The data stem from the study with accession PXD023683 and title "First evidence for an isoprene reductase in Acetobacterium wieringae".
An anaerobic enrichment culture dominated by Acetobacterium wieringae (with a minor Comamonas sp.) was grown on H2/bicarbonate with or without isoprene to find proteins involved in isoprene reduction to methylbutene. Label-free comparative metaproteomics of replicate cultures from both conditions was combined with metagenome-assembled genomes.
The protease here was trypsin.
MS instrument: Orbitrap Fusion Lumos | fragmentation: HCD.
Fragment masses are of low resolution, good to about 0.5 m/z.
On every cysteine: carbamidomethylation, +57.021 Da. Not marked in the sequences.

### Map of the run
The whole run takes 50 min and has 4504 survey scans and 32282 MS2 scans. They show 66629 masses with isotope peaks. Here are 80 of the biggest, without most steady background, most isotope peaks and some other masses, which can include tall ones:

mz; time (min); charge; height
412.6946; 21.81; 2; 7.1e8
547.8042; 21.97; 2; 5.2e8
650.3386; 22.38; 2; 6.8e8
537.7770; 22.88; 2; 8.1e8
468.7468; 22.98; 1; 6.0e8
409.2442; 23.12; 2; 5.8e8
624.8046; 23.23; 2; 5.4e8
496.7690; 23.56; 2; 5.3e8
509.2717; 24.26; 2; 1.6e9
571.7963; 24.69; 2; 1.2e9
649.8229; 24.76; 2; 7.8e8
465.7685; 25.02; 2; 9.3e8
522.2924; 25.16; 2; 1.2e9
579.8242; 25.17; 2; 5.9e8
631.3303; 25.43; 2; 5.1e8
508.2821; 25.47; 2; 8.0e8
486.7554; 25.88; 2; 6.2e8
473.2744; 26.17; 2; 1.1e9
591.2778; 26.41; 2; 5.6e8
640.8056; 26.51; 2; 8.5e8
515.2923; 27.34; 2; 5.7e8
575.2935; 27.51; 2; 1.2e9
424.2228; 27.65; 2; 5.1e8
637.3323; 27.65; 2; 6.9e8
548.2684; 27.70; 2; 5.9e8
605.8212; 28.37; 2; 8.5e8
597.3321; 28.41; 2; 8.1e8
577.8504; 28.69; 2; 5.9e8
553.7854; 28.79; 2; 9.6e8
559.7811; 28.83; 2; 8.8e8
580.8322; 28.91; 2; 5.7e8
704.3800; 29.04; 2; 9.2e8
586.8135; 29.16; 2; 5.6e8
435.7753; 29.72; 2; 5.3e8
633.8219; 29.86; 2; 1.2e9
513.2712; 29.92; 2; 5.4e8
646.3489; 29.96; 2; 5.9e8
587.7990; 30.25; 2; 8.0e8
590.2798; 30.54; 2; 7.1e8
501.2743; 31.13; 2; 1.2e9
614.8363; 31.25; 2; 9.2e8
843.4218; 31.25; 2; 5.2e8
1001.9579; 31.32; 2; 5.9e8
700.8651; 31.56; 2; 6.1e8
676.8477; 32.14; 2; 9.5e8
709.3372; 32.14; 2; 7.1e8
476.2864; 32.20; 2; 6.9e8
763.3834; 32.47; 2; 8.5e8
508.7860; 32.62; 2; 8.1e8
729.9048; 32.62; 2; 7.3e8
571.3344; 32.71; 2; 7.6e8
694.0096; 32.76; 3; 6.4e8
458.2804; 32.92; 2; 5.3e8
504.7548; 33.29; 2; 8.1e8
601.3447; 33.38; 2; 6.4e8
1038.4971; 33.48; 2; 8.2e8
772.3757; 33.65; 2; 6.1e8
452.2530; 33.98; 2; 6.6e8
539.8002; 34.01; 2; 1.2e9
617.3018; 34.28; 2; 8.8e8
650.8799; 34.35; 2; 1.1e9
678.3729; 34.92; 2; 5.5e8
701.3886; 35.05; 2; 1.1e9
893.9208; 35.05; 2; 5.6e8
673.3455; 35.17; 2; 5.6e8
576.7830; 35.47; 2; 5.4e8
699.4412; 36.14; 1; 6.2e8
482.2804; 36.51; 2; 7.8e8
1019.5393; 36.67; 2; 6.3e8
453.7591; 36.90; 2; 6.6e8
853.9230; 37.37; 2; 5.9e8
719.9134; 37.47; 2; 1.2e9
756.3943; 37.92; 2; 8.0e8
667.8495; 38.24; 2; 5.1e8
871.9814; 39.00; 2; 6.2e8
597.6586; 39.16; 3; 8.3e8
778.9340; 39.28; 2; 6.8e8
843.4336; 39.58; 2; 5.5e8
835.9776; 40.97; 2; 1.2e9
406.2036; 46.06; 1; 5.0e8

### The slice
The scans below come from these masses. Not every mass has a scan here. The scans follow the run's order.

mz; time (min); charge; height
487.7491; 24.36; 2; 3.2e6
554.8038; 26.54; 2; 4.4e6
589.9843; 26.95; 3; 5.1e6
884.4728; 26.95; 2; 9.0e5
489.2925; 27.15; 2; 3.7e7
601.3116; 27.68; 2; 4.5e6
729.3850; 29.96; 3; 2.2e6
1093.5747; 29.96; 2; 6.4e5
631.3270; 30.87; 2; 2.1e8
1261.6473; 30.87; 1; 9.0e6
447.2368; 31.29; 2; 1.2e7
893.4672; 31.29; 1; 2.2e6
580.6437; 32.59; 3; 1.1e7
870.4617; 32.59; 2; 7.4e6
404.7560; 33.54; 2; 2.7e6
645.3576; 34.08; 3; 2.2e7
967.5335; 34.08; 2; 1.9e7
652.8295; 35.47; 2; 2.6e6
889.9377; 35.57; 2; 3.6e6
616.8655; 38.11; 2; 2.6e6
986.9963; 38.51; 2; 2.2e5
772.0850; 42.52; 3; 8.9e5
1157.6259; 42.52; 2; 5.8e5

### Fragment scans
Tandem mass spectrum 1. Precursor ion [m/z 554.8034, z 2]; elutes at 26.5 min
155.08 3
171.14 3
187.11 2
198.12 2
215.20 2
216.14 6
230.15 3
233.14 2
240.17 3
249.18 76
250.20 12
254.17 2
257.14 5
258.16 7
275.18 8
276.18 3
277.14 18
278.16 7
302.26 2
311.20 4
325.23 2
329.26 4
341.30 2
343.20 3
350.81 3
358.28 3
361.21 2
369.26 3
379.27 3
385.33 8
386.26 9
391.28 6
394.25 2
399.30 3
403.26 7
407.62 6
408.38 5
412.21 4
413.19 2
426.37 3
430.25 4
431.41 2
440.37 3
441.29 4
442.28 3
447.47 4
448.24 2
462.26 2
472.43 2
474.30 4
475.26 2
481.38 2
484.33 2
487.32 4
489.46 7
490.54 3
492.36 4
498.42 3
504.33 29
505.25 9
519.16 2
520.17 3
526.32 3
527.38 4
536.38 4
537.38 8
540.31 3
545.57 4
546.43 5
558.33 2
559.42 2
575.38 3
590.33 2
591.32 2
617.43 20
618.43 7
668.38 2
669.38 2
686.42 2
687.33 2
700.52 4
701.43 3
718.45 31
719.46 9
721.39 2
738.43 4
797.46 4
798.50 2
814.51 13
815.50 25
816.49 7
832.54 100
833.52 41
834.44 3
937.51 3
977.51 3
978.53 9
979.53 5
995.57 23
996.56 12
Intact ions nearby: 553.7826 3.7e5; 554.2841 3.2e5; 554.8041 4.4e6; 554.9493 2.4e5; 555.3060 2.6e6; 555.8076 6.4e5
Interpretation: LYNTLTQQK (near certain, 99%)
Fragment assignments:
832.54 → y7
249.18 → a2
833.52 → y7 13C
718.45 → y6
504.33 → y4
815.50 → y7-NH3
995.57 → y8
617.43 → y5
277.14 → b2
814.51 → y7-H2O
996.56 → y8 13C
719.46 → y6 13C
386.26 → y3-NH3
978.53 → y8-NH3
505.25 → y4 13C
275.18 → y2
385.33 → y3-H2O
618.43 → y5 13C
403.26 → y3
258.16 → y2-NH3
391.28 → b3
979.53 → y8-NH3 13C
474.30 → b4-H2O
492.36 → b4
487.32 → y4-NH3
977.51 → y8-H2O

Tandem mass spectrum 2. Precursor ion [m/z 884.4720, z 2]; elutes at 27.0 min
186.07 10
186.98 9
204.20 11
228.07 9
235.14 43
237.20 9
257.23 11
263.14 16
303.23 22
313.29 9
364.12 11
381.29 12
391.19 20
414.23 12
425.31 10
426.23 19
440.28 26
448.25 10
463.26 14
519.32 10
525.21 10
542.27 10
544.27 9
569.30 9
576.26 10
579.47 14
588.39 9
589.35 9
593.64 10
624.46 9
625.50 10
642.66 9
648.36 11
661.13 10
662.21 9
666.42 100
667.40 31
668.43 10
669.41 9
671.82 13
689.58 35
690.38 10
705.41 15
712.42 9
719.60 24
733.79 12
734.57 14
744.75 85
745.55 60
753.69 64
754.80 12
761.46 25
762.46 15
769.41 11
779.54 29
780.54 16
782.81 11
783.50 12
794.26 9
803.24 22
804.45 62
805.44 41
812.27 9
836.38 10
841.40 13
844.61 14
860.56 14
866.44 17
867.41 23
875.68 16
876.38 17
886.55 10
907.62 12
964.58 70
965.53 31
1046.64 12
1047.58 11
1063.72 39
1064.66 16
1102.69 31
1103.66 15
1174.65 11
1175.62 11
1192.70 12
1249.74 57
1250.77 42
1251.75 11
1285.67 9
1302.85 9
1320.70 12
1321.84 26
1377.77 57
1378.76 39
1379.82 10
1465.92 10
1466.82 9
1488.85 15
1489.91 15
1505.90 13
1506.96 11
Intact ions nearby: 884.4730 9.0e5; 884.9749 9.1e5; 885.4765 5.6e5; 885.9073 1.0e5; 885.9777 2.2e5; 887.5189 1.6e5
Interpretation: YVQGAGEVGKLPEHVGK (near certain, 99%)
Fragment assignments:
666.42 → y6
964.58 → y9
753.69 → y15 2+
804.45 → b8
1377.77 → y14
1249.74 → y12
235.14 → a2
1250.77 → y12 13C
805.44 → b8 13C
1378.76 → y14 13C
1063.72 → y10
689.58 → y14 2+
667.40 → y6 13C
965.53 → y9 13C
1102.69 → b11
779.54 → y7
440.28 → y4
761.46 → y7-H2O
303.23 → y3
391.19 → b3
263.14 → b2
875.68 → precursor-H2O 2+
1064.66 → y10 13C
780.54 → y7 13C
1103.66 → b11 13C
1488.85 → y15-NH3
705.41 → b7
1489.91 → y15-NH3 13C
1505.90 → y15
1192.70 → y11
1046.64 → y10-NH3
1320.70 → y13
907.62 → y8
648.36 → y6-H2O
204.20 → y2
1506.96 → y15 13C
661.13 → y13 2+
625.50 → y12 2+
519.32 → b5
448.25 → b4
576.26 → b6
1465.92 → b14
1466.82 → b14 13C
569.30 → y5

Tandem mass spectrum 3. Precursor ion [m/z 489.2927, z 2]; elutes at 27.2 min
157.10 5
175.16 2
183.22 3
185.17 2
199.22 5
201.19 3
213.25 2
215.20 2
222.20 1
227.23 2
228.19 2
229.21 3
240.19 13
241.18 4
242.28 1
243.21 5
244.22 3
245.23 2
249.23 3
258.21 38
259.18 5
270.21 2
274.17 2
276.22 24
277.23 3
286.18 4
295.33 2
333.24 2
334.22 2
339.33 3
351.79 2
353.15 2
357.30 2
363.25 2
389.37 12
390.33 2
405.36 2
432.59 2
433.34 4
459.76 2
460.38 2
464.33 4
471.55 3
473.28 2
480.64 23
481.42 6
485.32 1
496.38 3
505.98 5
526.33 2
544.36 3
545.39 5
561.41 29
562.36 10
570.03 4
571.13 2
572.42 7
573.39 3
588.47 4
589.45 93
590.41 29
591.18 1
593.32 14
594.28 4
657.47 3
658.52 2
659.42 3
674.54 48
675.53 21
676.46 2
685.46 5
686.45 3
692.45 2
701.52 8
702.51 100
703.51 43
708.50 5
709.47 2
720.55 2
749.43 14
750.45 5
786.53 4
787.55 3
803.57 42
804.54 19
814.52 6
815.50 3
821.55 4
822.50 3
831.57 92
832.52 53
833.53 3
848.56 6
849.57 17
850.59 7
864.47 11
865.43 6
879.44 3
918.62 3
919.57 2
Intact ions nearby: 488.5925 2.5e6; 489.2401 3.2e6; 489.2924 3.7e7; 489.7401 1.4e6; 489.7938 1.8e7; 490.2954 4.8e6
Interpretation: RIYGVLEK (very likely, 90%); or EKFLAITR (long shot, 5%)
The fragments do not clearly separate these candidates.
Fragment assignments (first sequence):
702.51 → b6
589.45 → b5
831.57 → b7
832.52 → b7 13C
703.51 → b6 13C
803.57 → a7 or y7-H2O
258.21 → y2-H2O
561.41 → a5
590.41 → b5 13C
276.22 → y2
480.64 → precursor-H2O 2+
389.37 → y3
572.42 → b5-NH3
814.52 → b7-NH3
685.46 → b6-NH3
708.50 → y6
545.39 → y5
433.34 → b3
821.55 → y7
815.50 → b7-NH3 13C
573.39 → b5-NH3 13C
390.33 → y3 13C
405.36 → a3
709.47 → y6 13C
270.21 → b2

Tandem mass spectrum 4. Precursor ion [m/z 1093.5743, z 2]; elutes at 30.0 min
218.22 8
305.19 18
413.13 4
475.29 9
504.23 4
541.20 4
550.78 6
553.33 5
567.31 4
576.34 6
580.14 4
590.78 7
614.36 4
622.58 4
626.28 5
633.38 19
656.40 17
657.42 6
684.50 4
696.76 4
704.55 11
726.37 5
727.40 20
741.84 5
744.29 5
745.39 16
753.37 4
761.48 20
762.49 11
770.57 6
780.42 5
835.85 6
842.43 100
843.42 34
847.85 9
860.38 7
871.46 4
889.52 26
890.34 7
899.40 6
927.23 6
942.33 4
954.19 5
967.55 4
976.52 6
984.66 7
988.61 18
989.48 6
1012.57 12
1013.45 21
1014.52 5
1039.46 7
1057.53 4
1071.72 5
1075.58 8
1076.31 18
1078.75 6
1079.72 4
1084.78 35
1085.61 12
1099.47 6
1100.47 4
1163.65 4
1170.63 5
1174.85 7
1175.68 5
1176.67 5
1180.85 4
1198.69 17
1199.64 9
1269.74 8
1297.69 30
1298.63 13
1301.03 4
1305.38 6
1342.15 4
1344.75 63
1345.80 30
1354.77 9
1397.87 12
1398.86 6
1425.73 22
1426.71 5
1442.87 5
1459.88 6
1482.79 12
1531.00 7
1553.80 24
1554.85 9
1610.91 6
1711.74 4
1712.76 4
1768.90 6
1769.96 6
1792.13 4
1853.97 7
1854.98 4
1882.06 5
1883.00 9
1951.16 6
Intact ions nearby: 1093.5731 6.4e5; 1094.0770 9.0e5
Interpretation: LREQEAN[+0.9840]GISVVGAGAGTGISAK (near certain, 99%)
Fragment assignments:
842.43 → b7
1344.75 → y16
1084.78 → precursor-H2O 2+
843.42 → b7 13C
1345.80 → y16 13C
1297.69 → b12
889.52 → y11
1553.80 → b16
1425.73 → b14
761.48 → y9
727.40 → b6
633.38 → y7
305.19 → y3
988.61 → y12
1198.69 → b11
656.40 → b5
1298.63 → b12 13C
1012.57 → b9
1482.79 → b15
762.49 → y9 13C
704.55 → y8
1199.64 → b11 13C
475.29 → y5
1354.77 → b13
1554.85 → b16 13C
1269.74 → y15-H2O or a12
218.22 → y2
1853.97 → a20
890.34 → y11 13C
984.66 → a9
1459.88 → y17
989.48 → y12 13C
899.40 → b8
1951.16 → b21-H2O
1768.90 → b19
1610.91 → b17
1099.47 → b10
576.34 → y6
657.42 → b5 13C
1882.06 → b20
1442.87 → y17-NH3
1170.63 → a11
1426.71 → b14 13C
1711.74 → b18
1712.76 → b18 13C
1100.47 → b10 13C

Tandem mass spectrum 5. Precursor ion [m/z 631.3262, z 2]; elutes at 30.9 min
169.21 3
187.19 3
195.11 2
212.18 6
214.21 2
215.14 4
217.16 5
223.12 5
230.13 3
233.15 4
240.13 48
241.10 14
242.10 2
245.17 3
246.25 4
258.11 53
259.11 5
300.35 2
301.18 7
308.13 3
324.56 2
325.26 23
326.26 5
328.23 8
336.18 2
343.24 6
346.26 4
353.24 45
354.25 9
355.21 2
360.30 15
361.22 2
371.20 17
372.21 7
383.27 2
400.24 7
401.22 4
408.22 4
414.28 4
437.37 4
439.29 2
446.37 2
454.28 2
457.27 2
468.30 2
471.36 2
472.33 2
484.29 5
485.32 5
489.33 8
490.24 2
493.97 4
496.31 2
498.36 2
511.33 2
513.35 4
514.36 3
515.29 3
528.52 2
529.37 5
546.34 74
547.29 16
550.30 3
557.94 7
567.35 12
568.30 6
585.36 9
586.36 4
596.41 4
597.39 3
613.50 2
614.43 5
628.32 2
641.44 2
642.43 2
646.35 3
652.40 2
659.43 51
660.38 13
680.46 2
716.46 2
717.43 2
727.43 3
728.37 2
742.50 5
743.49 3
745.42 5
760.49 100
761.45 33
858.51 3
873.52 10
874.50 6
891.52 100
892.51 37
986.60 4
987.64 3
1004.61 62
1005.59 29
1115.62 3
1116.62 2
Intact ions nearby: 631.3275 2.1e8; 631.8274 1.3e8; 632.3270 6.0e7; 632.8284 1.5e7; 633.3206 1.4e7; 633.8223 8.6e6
Interpretation: EQIMTIGENVK (near certain, 99%)
Fragment assignments:
760.49 → y7
891.52 → y8
546.34 → y5
1004.61 → y9
258.11 → b2
659.43 → y6
240.13 → b2-H2O
353.24 → b3-H2O
892.51 → y8 13C
761.45 → y7 13C
1005.59 → y9 13C
371.20 → b3
547.29 → y5 13C
360.30 → y3
660.38 → y6 13C
873.52 → y8-H2O
585.36 → b5-H2O
489.33 → y4
484.29 → b4-H2O
742.50 → y7-H2O
745.42 → a7
529.37 → y5-NH3
986.60 → y9-H2O
246.25 → y2
230.13 → a2
471.36 → y4-H2O
642.43 → y6-NH3
361.22 → y3 13C
490.24 → y4 13C
641.44 → y6-H2O
716.46 → b6

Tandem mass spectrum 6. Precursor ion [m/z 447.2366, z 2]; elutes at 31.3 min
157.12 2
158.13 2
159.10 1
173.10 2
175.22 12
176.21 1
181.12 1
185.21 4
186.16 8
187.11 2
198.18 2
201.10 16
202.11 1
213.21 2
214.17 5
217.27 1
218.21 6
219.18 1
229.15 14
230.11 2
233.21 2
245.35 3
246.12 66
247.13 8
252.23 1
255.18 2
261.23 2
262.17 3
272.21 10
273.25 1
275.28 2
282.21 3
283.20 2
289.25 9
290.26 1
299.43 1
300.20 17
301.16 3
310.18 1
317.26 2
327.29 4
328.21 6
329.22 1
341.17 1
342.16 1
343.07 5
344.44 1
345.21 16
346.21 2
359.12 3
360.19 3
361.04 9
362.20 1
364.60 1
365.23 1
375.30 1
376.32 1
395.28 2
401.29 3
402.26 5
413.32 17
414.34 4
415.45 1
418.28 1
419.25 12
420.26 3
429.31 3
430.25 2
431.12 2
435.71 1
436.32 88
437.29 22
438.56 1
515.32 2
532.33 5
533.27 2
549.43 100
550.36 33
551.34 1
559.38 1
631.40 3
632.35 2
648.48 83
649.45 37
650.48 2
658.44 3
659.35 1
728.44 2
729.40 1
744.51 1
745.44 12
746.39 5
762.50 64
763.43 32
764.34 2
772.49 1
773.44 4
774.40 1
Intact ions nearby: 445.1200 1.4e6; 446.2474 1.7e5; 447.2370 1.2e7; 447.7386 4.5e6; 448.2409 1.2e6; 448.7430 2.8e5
Interpretation: MNVIFNR (near certain, 99%)
Fragment assignments:
549.43 → y4
436.32 → y3
648.48 → y5
246.12 → b2
762.50 → y6
649.45 → y5 13C
550.36 → y4 13C
763.43 → y6 13C
437.29 → y3 13C
345.21 → b3
229.15 → b2-NH3
745.44 → y6-NH3
419.25 → y3-NH3
175.22 → y1
272.21 → y2-NH3
289.25 → y2
328.21 → b3-NH3
218.21 → a2
532.33 → y4-NH3
746.39 → y6-NH3 13C
327.29 → b3-H2O
631.40 → y5-NH3
420.26 → y3-NH3 13C
317.26 → a3
158.13 → y1-NH3
533.27 → y4-NH3 13C

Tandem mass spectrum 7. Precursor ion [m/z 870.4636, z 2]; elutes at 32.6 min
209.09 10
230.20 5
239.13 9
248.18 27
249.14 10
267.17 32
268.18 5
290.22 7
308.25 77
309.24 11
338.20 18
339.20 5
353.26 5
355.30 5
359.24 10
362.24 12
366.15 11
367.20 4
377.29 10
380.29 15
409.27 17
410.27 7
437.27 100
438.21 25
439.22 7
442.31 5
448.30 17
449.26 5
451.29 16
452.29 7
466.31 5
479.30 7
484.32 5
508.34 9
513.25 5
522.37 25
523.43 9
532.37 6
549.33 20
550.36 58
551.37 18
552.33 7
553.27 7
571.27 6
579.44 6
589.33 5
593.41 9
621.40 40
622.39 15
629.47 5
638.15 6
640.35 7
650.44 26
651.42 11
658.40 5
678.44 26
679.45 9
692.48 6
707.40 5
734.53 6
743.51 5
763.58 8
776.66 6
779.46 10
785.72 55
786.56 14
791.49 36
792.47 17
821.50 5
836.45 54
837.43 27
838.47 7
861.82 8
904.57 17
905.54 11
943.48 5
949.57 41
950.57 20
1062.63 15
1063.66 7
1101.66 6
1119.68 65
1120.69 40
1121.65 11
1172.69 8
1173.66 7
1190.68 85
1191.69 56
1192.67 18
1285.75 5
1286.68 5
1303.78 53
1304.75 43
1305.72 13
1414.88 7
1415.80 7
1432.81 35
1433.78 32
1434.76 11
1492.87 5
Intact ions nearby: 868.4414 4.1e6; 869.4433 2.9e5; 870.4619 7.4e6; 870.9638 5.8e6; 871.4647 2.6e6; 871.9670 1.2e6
Interpretation: VAHEIAGLLGETTAETK (near certain, 99%)
Fragment assignments:
437.27 → b4
1190.68 → y12
308.25 → b3
1119.68 → y11
550.36 → b5
785.72 → y15 2+
836.45 → y8
1303.78 → y13
1304.75 → y13 13C
949.57 → y9
1120.69 → y11 13C
621.40 → b6
791.49 → b8
1432.81 → y14
1433.78 → y14 13C
248.18 → y2
837.43 → y8 13C
650.44 → y6
678.44 → b7
438.21 → b4 13C
522.37 → a5
950.57 → y9 13C
549.33 → y5
551.37 → b5 13C
409.27 → a4
448.30 → y4
904.57 → b9
792.47 → b8 13C
1062.63 → y10
622.39 → b6 13C
905.54 → b9 13C
651.42 → y6 13C
779.46 → y7
377.29 → y3
359.24 → y3-H2O
593.41 → a6
679.45 → b7 13C
1172.69 → y12-H2O
290.22 → b3-H2O
1414.88 → y14-H2O
1063.66 → y10 13C
1101.66 → y11-H2O
1492.87 → b15
449.26 → y4 13C
1285.75 → y13-H2O
230.20 → y2-H2O

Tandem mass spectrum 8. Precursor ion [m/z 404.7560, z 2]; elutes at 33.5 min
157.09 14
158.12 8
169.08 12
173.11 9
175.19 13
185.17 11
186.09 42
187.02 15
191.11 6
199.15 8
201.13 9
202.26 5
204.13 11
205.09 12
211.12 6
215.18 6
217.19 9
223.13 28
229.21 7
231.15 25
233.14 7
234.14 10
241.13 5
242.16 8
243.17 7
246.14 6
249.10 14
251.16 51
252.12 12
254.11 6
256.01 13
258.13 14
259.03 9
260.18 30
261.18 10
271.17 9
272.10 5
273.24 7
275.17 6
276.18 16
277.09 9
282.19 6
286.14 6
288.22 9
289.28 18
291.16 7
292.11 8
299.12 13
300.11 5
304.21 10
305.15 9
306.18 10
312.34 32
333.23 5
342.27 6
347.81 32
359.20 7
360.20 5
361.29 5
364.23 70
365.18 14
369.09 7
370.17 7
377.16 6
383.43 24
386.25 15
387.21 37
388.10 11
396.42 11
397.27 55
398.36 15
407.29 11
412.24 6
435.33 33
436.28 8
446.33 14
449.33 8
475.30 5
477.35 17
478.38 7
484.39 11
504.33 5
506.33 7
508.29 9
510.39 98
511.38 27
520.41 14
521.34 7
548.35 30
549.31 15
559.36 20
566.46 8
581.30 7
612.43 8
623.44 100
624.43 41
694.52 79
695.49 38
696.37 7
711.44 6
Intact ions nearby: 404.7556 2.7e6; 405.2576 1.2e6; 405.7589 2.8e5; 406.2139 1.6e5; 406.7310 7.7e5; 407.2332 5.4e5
Interpretation: NALLHIK (very likely, 95%)
Fragment assignments:
623.44 → y5
510.39 → y4
694.52 → y6
397.27 → y3
186.09 → b2
624.43 → y5 13C
695.49 → y6 13C
312.34 → y5 2+
347.81 → y6 2+
260.18 → y2
511.38 → y4 13C
398.36 → y3 13C
299.12 → b3
169.08 → b2-NH3
271.17 → a3
242.16 → y2-H2O
412.24 → b4
282.19 → b3-NH3

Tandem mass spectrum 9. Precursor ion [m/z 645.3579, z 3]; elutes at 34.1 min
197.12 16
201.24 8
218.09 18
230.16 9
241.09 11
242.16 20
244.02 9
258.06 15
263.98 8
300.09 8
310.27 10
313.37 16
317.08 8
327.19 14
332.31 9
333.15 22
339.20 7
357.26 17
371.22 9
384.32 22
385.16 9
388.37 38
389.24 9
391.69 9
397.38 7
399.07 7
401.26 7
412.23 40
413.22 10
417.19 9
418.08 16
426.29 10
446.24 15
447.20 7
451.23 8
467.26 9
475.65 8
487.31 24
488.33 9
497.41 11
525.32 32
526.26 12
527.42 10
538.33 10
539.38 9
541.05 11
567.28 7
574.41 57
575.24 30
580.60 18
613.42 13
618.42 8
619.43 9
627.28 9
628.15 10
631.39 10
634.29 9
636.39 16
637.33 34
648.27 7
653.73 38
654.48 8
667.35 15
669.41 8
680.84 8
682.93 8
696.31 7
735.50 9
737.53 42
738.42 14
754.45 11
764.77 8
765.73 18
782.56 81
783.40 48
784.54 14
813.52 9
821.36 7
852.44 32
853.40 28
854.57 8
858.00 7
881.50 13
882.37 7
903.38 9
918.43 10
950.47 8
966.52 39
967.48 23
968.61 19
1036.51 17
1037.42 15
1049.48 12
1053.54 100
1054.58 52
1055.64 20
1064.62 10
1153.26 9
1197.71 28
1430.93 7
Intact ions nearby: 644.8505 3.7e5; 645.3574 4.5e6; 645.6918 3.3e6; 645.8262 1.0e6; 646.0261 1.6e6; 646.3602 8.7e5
Interpretation: KVAIIQEVSNDYSVGLAK (near certain, 99%)
Fragment assignments:
1053.54 → y10
782.56 → b7
574.41 → y6
1054.58 → y10 13C
783.40 → b7 13C
737.53 → y7
412.23 → b4
966.52 → y9
388.37 → y4
525.32 → b5
852.44 → y8
1197.71 → b11
487.31 → y5
967.48 → y9 13C
384.32 → a4
218.09 → y2
1036.51 → y10-NH3
636.39 → b6-NH3
738.42 → y7 13C
327.19 → b6 2+
881.50 → b8
526.26 → b5 13C
497.41 → a5
1064.62 → b10-H2O
413.22 → b4 13C
389.24 → y4 13C
371.22 → y4-NH3
391.69 → b7 2+
488.33 → y5 13C
903.38 → y17 2+
680.84 → b12 2+
201.24 → y2-NH3
696.31 → y13-H2O 2+
882.37 → b8 13C

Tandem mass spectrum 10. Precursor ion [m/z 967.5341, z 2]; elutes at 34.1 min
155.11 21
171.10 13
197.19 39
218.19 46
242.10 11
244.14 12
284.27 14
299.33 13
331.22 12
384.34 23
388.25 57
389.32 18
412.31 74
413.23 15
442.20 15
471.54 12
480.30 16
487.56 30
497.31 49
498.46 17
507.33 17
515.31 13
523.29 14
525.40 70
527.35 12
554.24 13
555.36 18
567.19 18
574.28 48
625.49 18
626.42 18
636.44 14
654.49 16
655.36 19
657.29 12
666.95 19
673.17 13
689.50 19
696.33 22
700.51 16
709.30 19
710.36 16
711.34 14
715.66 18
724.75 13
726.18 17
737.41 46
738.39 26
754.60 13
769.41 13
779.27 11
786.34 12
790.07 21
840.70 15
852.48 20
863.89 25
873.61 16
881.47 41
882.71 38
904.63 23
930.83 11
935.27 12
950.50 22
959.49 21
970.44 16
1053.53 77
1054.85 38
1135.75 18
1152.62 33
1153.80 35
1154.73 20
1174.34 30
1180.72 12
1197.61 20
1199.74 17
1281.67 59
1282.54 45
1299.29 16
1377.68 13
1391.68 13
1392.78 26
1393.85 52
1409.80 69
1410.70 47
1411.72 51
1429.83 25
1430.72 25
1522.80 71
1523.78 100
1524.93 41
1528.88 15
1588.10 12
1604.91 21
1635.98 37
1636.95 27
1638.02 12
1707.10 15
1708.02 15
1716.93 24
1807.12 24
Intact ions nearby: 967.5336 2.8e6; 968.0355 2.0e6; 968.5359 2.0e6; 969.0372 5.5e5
Same neutral mass as scan 9, in a different charge state and at about the same time. The peaks in common include scan 9's b8, b11, y2, y4, y6, y7, y8 and y10.
Interpretation: KVAIIQEVSNDYSVGLAK (near certain, 99%)
Fragment assignments:
1053.53 → y10
412.31 → b4
1522.80 → y14
525.40 → b5
1409.80 → y13
1281.67 → y12
388.25 → y4
574.28 → y6
1410.70 → y13 13C
737.41 → y7
218.19 → y2
1282.54 → y12 13C
881.47 → b8
1635.98 → y15
1152.62 → y11
1636.95 → y15 13C
738.39 → y7 13C
1429.83 → b13-H2O
1716.93 → b16
384.34 → a4
950.50 → b9-H2O
852.48 → y8
1197.61 → b11
389.32 → y4 13C
625.49 → a6
507.33 → b5-H2O
1528.88 → b14-H2O
413.23 → b4 13C
636.44 → b6-NH3
299.33 → b3
1391.68 → y13-H2O
754.60 → a7
1180.72 → b11-NH3
331.22 → y3
527.35 → y10 2+

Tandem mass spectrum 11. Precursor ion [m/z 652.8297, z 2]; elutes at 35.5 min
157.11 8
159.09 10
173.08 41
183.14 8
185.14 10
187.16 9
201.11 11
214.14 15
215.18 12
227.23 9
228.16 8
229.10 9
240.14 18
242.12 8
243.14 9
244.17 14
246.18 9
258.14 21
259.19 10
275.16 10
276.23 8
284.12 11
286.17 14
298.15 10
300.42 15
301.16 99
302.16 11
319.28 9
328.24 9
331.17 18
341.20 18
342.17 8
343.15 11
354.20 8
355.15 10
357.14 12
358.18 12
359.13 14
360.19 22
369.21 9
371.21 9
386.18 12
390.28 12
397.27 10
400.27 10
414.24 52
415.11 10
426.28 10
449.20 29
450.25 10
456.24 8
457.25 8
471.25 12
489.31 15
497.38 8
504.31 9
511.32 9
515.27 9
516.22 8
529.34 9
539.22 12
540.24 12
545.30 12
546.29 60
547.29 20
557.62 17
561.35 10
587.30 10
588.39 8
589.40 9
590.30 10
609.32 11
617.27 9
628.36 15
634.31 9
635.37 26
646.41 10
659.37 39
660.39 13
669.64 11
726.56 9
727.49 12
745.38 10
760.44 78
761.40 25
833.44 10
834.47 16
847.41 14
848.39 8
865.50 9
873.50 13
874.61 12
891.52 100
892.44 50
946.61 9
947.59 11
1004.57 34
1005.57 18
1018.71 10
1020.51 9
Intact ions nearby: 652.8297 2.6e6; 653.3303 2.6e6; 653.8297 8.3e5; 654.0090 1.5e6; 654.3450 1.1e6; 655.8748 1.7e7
Compared with scan 5, the neutral mass is about 43.01 Da heavier. Recurring here: that scan's y2, y3, y4, y5, y6, y7, y8 and y9. Moved by the same mass: scan 5's b2 to 301.16, b3 to 414.24.
Interpretation: [+43.0058]-EQIMTIGENVK (very likely, 90%)
Fragment assignments:
891.52 → y8
301.16 → b2
760.44 → y7
546.29 → y5
414.24 → b3
892.44 → y8 13C
173.08 → b1
659.37 → y6
1004.57 → y9
761.40 → y7 13C
360.19 → y3
547.29 → y5 13C
1005.57 → y9 13C
489.31 → y4
660.39 → y6 13C
873.50 → y8-H2O
471.25 → y4-H2O
386.18 → a3
545.30 → b4
284.12 → b2-NH3
415.11 → b3 13C
397.27 → b3-NH3
246.18 → y2

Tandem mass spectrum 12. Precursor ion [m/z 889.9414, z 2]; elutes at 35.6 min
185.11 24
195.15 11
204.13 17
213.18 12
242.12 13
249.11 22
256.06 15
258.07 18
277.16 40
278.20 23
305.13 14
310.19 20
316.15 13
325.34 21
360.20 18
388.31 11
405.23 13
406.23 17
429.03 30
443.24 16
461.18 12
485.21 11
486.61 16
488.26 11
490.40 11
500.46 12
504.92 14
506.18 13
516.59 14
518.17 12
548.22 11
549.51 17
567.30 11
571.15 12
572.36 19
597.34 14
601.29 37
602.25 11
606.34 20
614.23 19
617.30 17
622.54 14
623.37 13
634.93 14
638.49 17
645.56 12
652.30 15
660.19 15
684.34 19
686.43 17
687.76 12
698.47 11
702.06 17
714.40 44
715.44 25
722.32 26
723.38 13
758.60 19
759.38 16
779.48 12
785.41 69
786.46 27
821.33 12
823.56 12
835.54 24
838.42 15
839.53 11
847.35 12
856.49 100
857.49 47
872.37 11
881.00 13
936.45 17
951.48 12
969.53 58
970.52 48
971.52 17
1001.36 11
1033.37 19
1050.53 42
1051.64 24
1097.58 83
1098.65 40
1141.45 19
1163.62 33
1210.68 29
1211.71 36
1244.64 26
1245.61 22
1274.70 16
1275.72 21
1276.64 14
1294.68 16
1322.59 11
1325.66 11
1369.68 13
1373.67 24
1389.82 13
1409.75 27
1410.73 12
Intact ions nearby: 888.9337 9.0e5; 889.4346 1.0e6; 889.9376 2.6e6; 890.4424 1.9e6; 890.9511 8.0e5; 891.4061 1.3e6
Interpretation: TAHYQLAALQFETTAN (near certain, 99%)
Fragment assignments:
856.49 → b8
1097.58 → b10
785.41 → b7
969.53 → b9
857.49 → b8 13C
714.40 → b6
1098.65 → b10 13C
601.29 → b5
786.46 → b7 13C
1244.64 → b11
715.44 → b6 13C
1373.67 → b12
1245.61 → b11 13C
310.19 → b3
204.13 → y2
406.23 → y4
686.43 → a6
838.42 → b8-H2O
305.13 → y3
881.00 → precursor-H2O 2+
518.17 → y5-NH3
951.48 → b9-H2O
602.25 → b5 13C

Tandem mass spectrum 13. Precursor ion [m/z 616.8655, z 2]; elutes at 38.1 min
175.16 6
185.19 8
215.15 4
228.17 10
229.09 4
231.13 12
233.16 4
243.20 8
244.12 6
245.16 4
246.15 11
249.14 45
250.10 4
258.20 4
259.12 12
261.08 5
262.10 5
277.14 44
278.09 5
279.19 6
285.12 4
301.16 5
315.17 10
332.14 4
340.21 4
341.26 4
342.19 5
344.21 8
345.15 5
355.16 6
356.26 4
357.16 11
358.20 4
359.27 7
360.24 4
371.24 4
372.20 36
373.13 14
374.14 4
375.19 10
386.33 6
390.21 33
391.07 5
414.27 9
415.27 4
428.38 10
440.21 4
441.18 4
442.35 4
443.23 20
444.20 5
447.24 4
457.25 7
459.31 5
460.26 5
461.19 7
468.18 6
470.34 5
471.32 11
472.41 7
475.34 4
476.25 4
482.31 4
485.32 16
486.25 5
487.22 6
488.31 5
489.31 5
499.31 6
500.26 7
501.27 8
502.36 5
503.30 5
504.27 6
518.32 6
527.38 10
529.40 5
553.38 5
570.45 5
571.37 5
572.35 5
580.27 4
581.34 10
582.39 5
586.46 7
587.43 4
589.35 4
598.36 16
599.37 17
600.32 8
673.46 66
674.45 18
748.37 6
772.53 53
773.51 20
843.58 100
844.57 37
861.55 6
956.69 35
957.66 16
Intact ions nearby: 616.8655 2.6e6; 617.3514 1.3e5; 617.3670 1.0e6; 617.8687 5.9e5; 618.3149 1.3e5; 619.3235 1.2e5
Interpretation: EFIAVSNLIVK (near certain, 99%)
Fragment assignments:
843.58 → y8
673.46 → y6
772.53 → y7
249.14 → a2
277.14 → b2
844.57 → y8 13C
372.20 → b3-H2O
956.69 → y9
390.21 → b3
443.23 → b4-H2O
773.51 → y7 13C
674.45 → y6 13C
957.66 → y9 13C
259.12 → b2-H2O
246.15 → y2
228.17 → y2-H2O
359.27 → y3
586.46 → y5
461.19 → b4
472.41 → y4
391.07 → b3 13C
444.20 → b4-H2O 13C

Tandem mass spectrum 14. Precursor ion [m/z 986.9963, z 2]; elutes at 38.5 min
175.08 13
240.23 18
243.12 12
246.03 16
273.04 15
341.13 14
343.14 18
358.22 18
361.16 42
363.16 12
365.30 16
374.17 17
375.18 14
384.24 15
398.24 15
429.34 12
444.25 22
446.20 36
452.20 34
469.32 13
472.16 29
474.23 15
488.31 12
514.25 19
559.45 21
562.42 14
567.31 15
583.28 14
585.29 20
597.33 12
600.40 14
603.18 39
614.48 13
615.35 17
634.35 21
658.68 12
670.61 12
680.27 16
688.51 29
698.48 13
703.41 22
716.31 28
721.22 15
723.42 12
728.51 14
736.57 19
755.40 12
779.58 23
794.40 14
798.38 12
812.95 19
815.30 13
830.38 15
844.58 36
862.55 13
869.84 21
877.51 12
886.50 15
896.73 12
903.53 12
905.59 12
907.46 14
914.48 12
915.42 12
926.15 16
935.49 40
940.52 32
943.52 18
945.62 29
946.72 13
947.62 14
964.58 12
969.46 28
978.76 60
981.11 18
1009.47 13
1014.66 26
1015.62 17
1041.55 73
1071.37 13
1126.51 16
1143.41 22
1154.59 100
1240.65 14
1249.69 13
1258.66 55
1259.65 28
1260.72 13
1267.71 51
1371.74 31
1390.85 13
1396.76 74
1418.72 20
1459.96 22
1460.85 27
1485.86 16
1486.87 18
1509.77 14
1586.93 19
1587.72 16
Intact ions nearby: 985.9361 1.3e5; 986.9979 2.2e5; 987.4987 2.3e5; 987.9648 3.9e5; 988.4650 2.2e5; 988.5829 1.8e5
Interpretation: EKETNLDEAVEDLIAQR (near certain, 99%)
Fragment assignments:
1258.66 → y11
844.58 → y7
1371.74 → y12
1259.65 → y11 13C
1014.66 → y9
585.29 → b5-NH3
1586.93 → y14
1486.87 → b13
240.23 → b2-H2O
943.52 → y8
374.17 → y3
1015.62 → y9 13C
1485.86 → y13
830.38 → b7
1240.65 → b11-H2O or y11-H2O
600.40 → y5
469.32 → y4-H2O
698.48 → b6-NH3 or y6-NH3
175.08 → y1
488.31 → b4

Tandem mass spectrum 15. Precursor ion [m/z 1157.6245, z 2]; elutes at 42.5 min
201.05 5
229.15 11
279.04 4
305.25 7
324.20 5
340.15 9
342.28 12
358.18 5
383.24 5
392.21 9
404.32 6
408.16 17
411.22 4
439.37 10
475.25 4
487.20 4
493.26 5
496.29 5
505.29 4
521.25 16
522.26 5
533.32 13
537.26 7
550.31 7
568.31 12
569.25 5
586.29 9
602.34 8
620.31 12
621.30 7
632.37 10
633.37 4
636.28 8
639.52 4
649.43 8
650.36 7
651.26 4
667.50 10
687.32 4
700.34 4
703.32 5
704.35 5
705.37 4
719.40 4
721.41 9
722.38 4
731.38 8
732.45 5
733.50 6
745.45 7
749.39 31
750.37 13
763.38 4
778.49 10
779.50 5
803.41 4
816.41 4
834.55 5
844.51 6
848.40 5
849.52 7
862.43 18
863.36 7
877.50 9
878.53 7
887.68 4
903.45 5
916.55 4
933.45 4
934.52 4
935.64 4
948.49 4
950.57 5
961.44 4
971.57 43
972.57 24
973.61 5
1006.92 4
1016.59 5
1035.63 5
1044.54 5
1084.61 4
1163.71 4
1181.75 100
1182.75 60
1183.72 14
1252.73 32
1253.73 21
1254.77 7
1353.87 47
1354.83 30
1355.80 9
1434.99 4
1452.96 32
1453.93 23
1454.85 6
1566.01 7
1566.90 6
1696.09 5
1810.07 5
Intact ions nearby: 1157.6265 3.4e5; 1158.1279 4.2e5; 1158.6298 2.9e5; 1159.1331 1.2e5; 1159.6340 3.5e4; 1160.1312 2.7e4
Interpretation: EVIYDEIVTAPIPEIVEVGTK (near certain, 99%)
Fragment assignments:
1181.75 → y11
1182.75 → y11 13C
1353.87 → y13
971.57 → y9
1452.96 → y14
1252.73 → y12
749.39 → b6
1354.83 → y13 13C
972.57 → y9 13C
1453.93 → y14 13C
1253.73 → y12 13C
862.43 → b7
533.32 → y5
750.37 → b6 13C
620.31 → b5
342.28 → b3
229.15 → b2
632.37 → y6
721.41 → a6
731.38 → b6-H2O
602.34 → b5-H2O
1566.01 → y15
745.45 → y7
863.36 → b7 13C
305.25 → y3
844.51 → b7-H2O
404.32 → y4
1566.90 → y15 13C
1044.54 → b9-H2O
834.55 → a7
324.20 → b3-H2O
1810.07 → y17
201.05 → a2
961.44 → b8
487.20 → b4-H2O
1163.71 → y11-H2O
1084.61 → y10
933.45 → a8
505.29 → b4
633.37 → y6 13C

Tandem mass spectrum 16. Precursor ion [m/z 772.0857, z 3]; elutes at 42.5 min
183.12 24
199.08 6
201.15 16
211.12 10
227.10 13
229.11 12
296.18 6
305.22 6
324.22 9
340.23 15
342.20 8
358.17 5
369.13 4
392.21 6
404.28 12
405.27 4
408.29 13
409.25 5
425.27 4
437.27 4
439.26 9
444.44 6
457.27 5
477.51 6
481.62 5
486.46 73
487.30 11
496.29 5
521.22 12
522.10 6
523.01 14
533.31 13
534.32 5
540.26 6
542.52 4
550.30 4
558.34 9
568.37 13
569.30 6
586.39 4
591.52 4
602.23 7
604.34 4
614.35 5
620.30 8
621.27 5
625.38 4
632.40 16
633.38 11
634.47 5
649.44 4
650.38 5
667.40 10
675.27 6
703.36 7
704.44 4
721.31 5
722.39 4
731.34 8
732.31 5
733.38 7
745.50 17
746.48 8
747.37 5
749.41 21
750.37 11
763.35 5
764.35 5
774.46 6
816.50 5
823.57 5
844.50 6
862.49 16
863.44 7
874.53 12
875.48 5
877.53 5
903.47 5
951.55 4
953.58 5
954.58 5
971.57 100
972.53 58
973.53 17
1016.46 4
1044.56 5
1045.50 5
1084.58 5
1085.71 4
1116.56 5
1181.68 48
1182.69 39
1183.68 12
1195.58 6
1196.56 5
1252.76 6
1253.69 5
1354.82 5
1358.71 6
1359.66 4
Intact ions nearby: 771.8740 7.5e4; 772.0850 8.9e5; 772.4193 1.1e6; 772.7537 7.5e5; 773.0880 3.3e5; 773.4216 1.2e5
The same neutral mass as scan 15, in a different charge state and at about the same time. Shared peaks include that scan's y3, y4, y5, y6, y7, y9, y11 and y12.
Interpretation: EVIYDEIVTAPIPEIVEVGTK (near certain, 99%)
Fragment assignments:
971.57 → y9
486.46 → y9 2+
972.53 → y9 13C
1181.68 → y11
1182.69 → y11 13C
749.41 → b6
745.50 → y7
862.49 → b7
201.15 → a2
632.40 → y6
533.31 → y5
874.53 → y8
229.11 → b2
404.28 → y4
750.37 → b6 13C
211.12 → b2-H2O
324.22 → b3-H2O
558.34 → b10-H2O 2+
342.20 → b3
731.34 → b6-H2O
746.48 → y7 13C
620.30 → b5
863.44 → b7 13C
305.22 → y3
844.50 → b7-H2O
1252.76 → y12
875.48 → y8 13C
534.32 → y5 13C
954.58 → y9-NH3
614.35 → y6-H2O
732.31 → b6-H2O 13C
1044.56 → b9-H2O
953.58 → y9-H2O
1253.69 → y12 13C
405.27 → y4 13C
591.52 → y11 2+

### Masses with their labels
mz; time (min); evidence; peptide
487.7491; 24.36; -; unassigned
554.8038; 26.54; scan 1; LYNTLTQQK
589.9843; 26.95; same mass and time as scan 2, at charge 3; YVQGAGEVGKLPEHVGK
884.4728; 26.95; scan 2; YVQGAGEVGKLPEHVGK
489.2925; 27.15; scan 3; RIYGVLEK
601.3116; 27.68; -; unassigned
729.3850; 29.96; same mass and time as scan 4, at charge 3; LREQEAN[+0.9840]GISVVGAGAGTGISAK
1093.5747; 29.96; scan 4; LREQEAN[+0.9840]GISVVGAGAGTGISAK
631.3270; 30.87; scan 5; EQIMTIGENVK
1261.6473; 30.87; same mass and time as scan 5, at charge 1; EQIMTIGENVK
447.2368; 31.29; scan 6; MNVIFNR
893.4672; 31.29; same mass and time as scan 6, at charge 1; MNVIFNR
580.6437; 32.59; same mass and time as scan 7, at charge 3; VAHEIAGLLGETTAETK
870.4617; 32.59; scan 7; VAHEIAGLLGETTAETK
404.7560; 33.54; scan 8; NALLHIK
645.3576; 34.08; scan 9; KVAIIQEVSNDYSVGLAK
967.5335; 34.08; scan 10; KVAIIQEVSNDYSVGLAK
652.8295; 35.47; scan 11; [+43.0058]-EQIMTIGENVK
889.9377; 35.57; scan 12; TAHYQLAALQFETTAN
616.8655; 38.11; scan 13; EFIAVSNLIVK
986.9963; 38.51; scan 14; EKETNLDEAVEDLIAQR
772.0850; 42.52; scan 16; EVIYDEIVTAPIPEIVEVGTK
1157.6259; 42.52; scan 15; EVIYDEIVTAPIPEIVEVGTK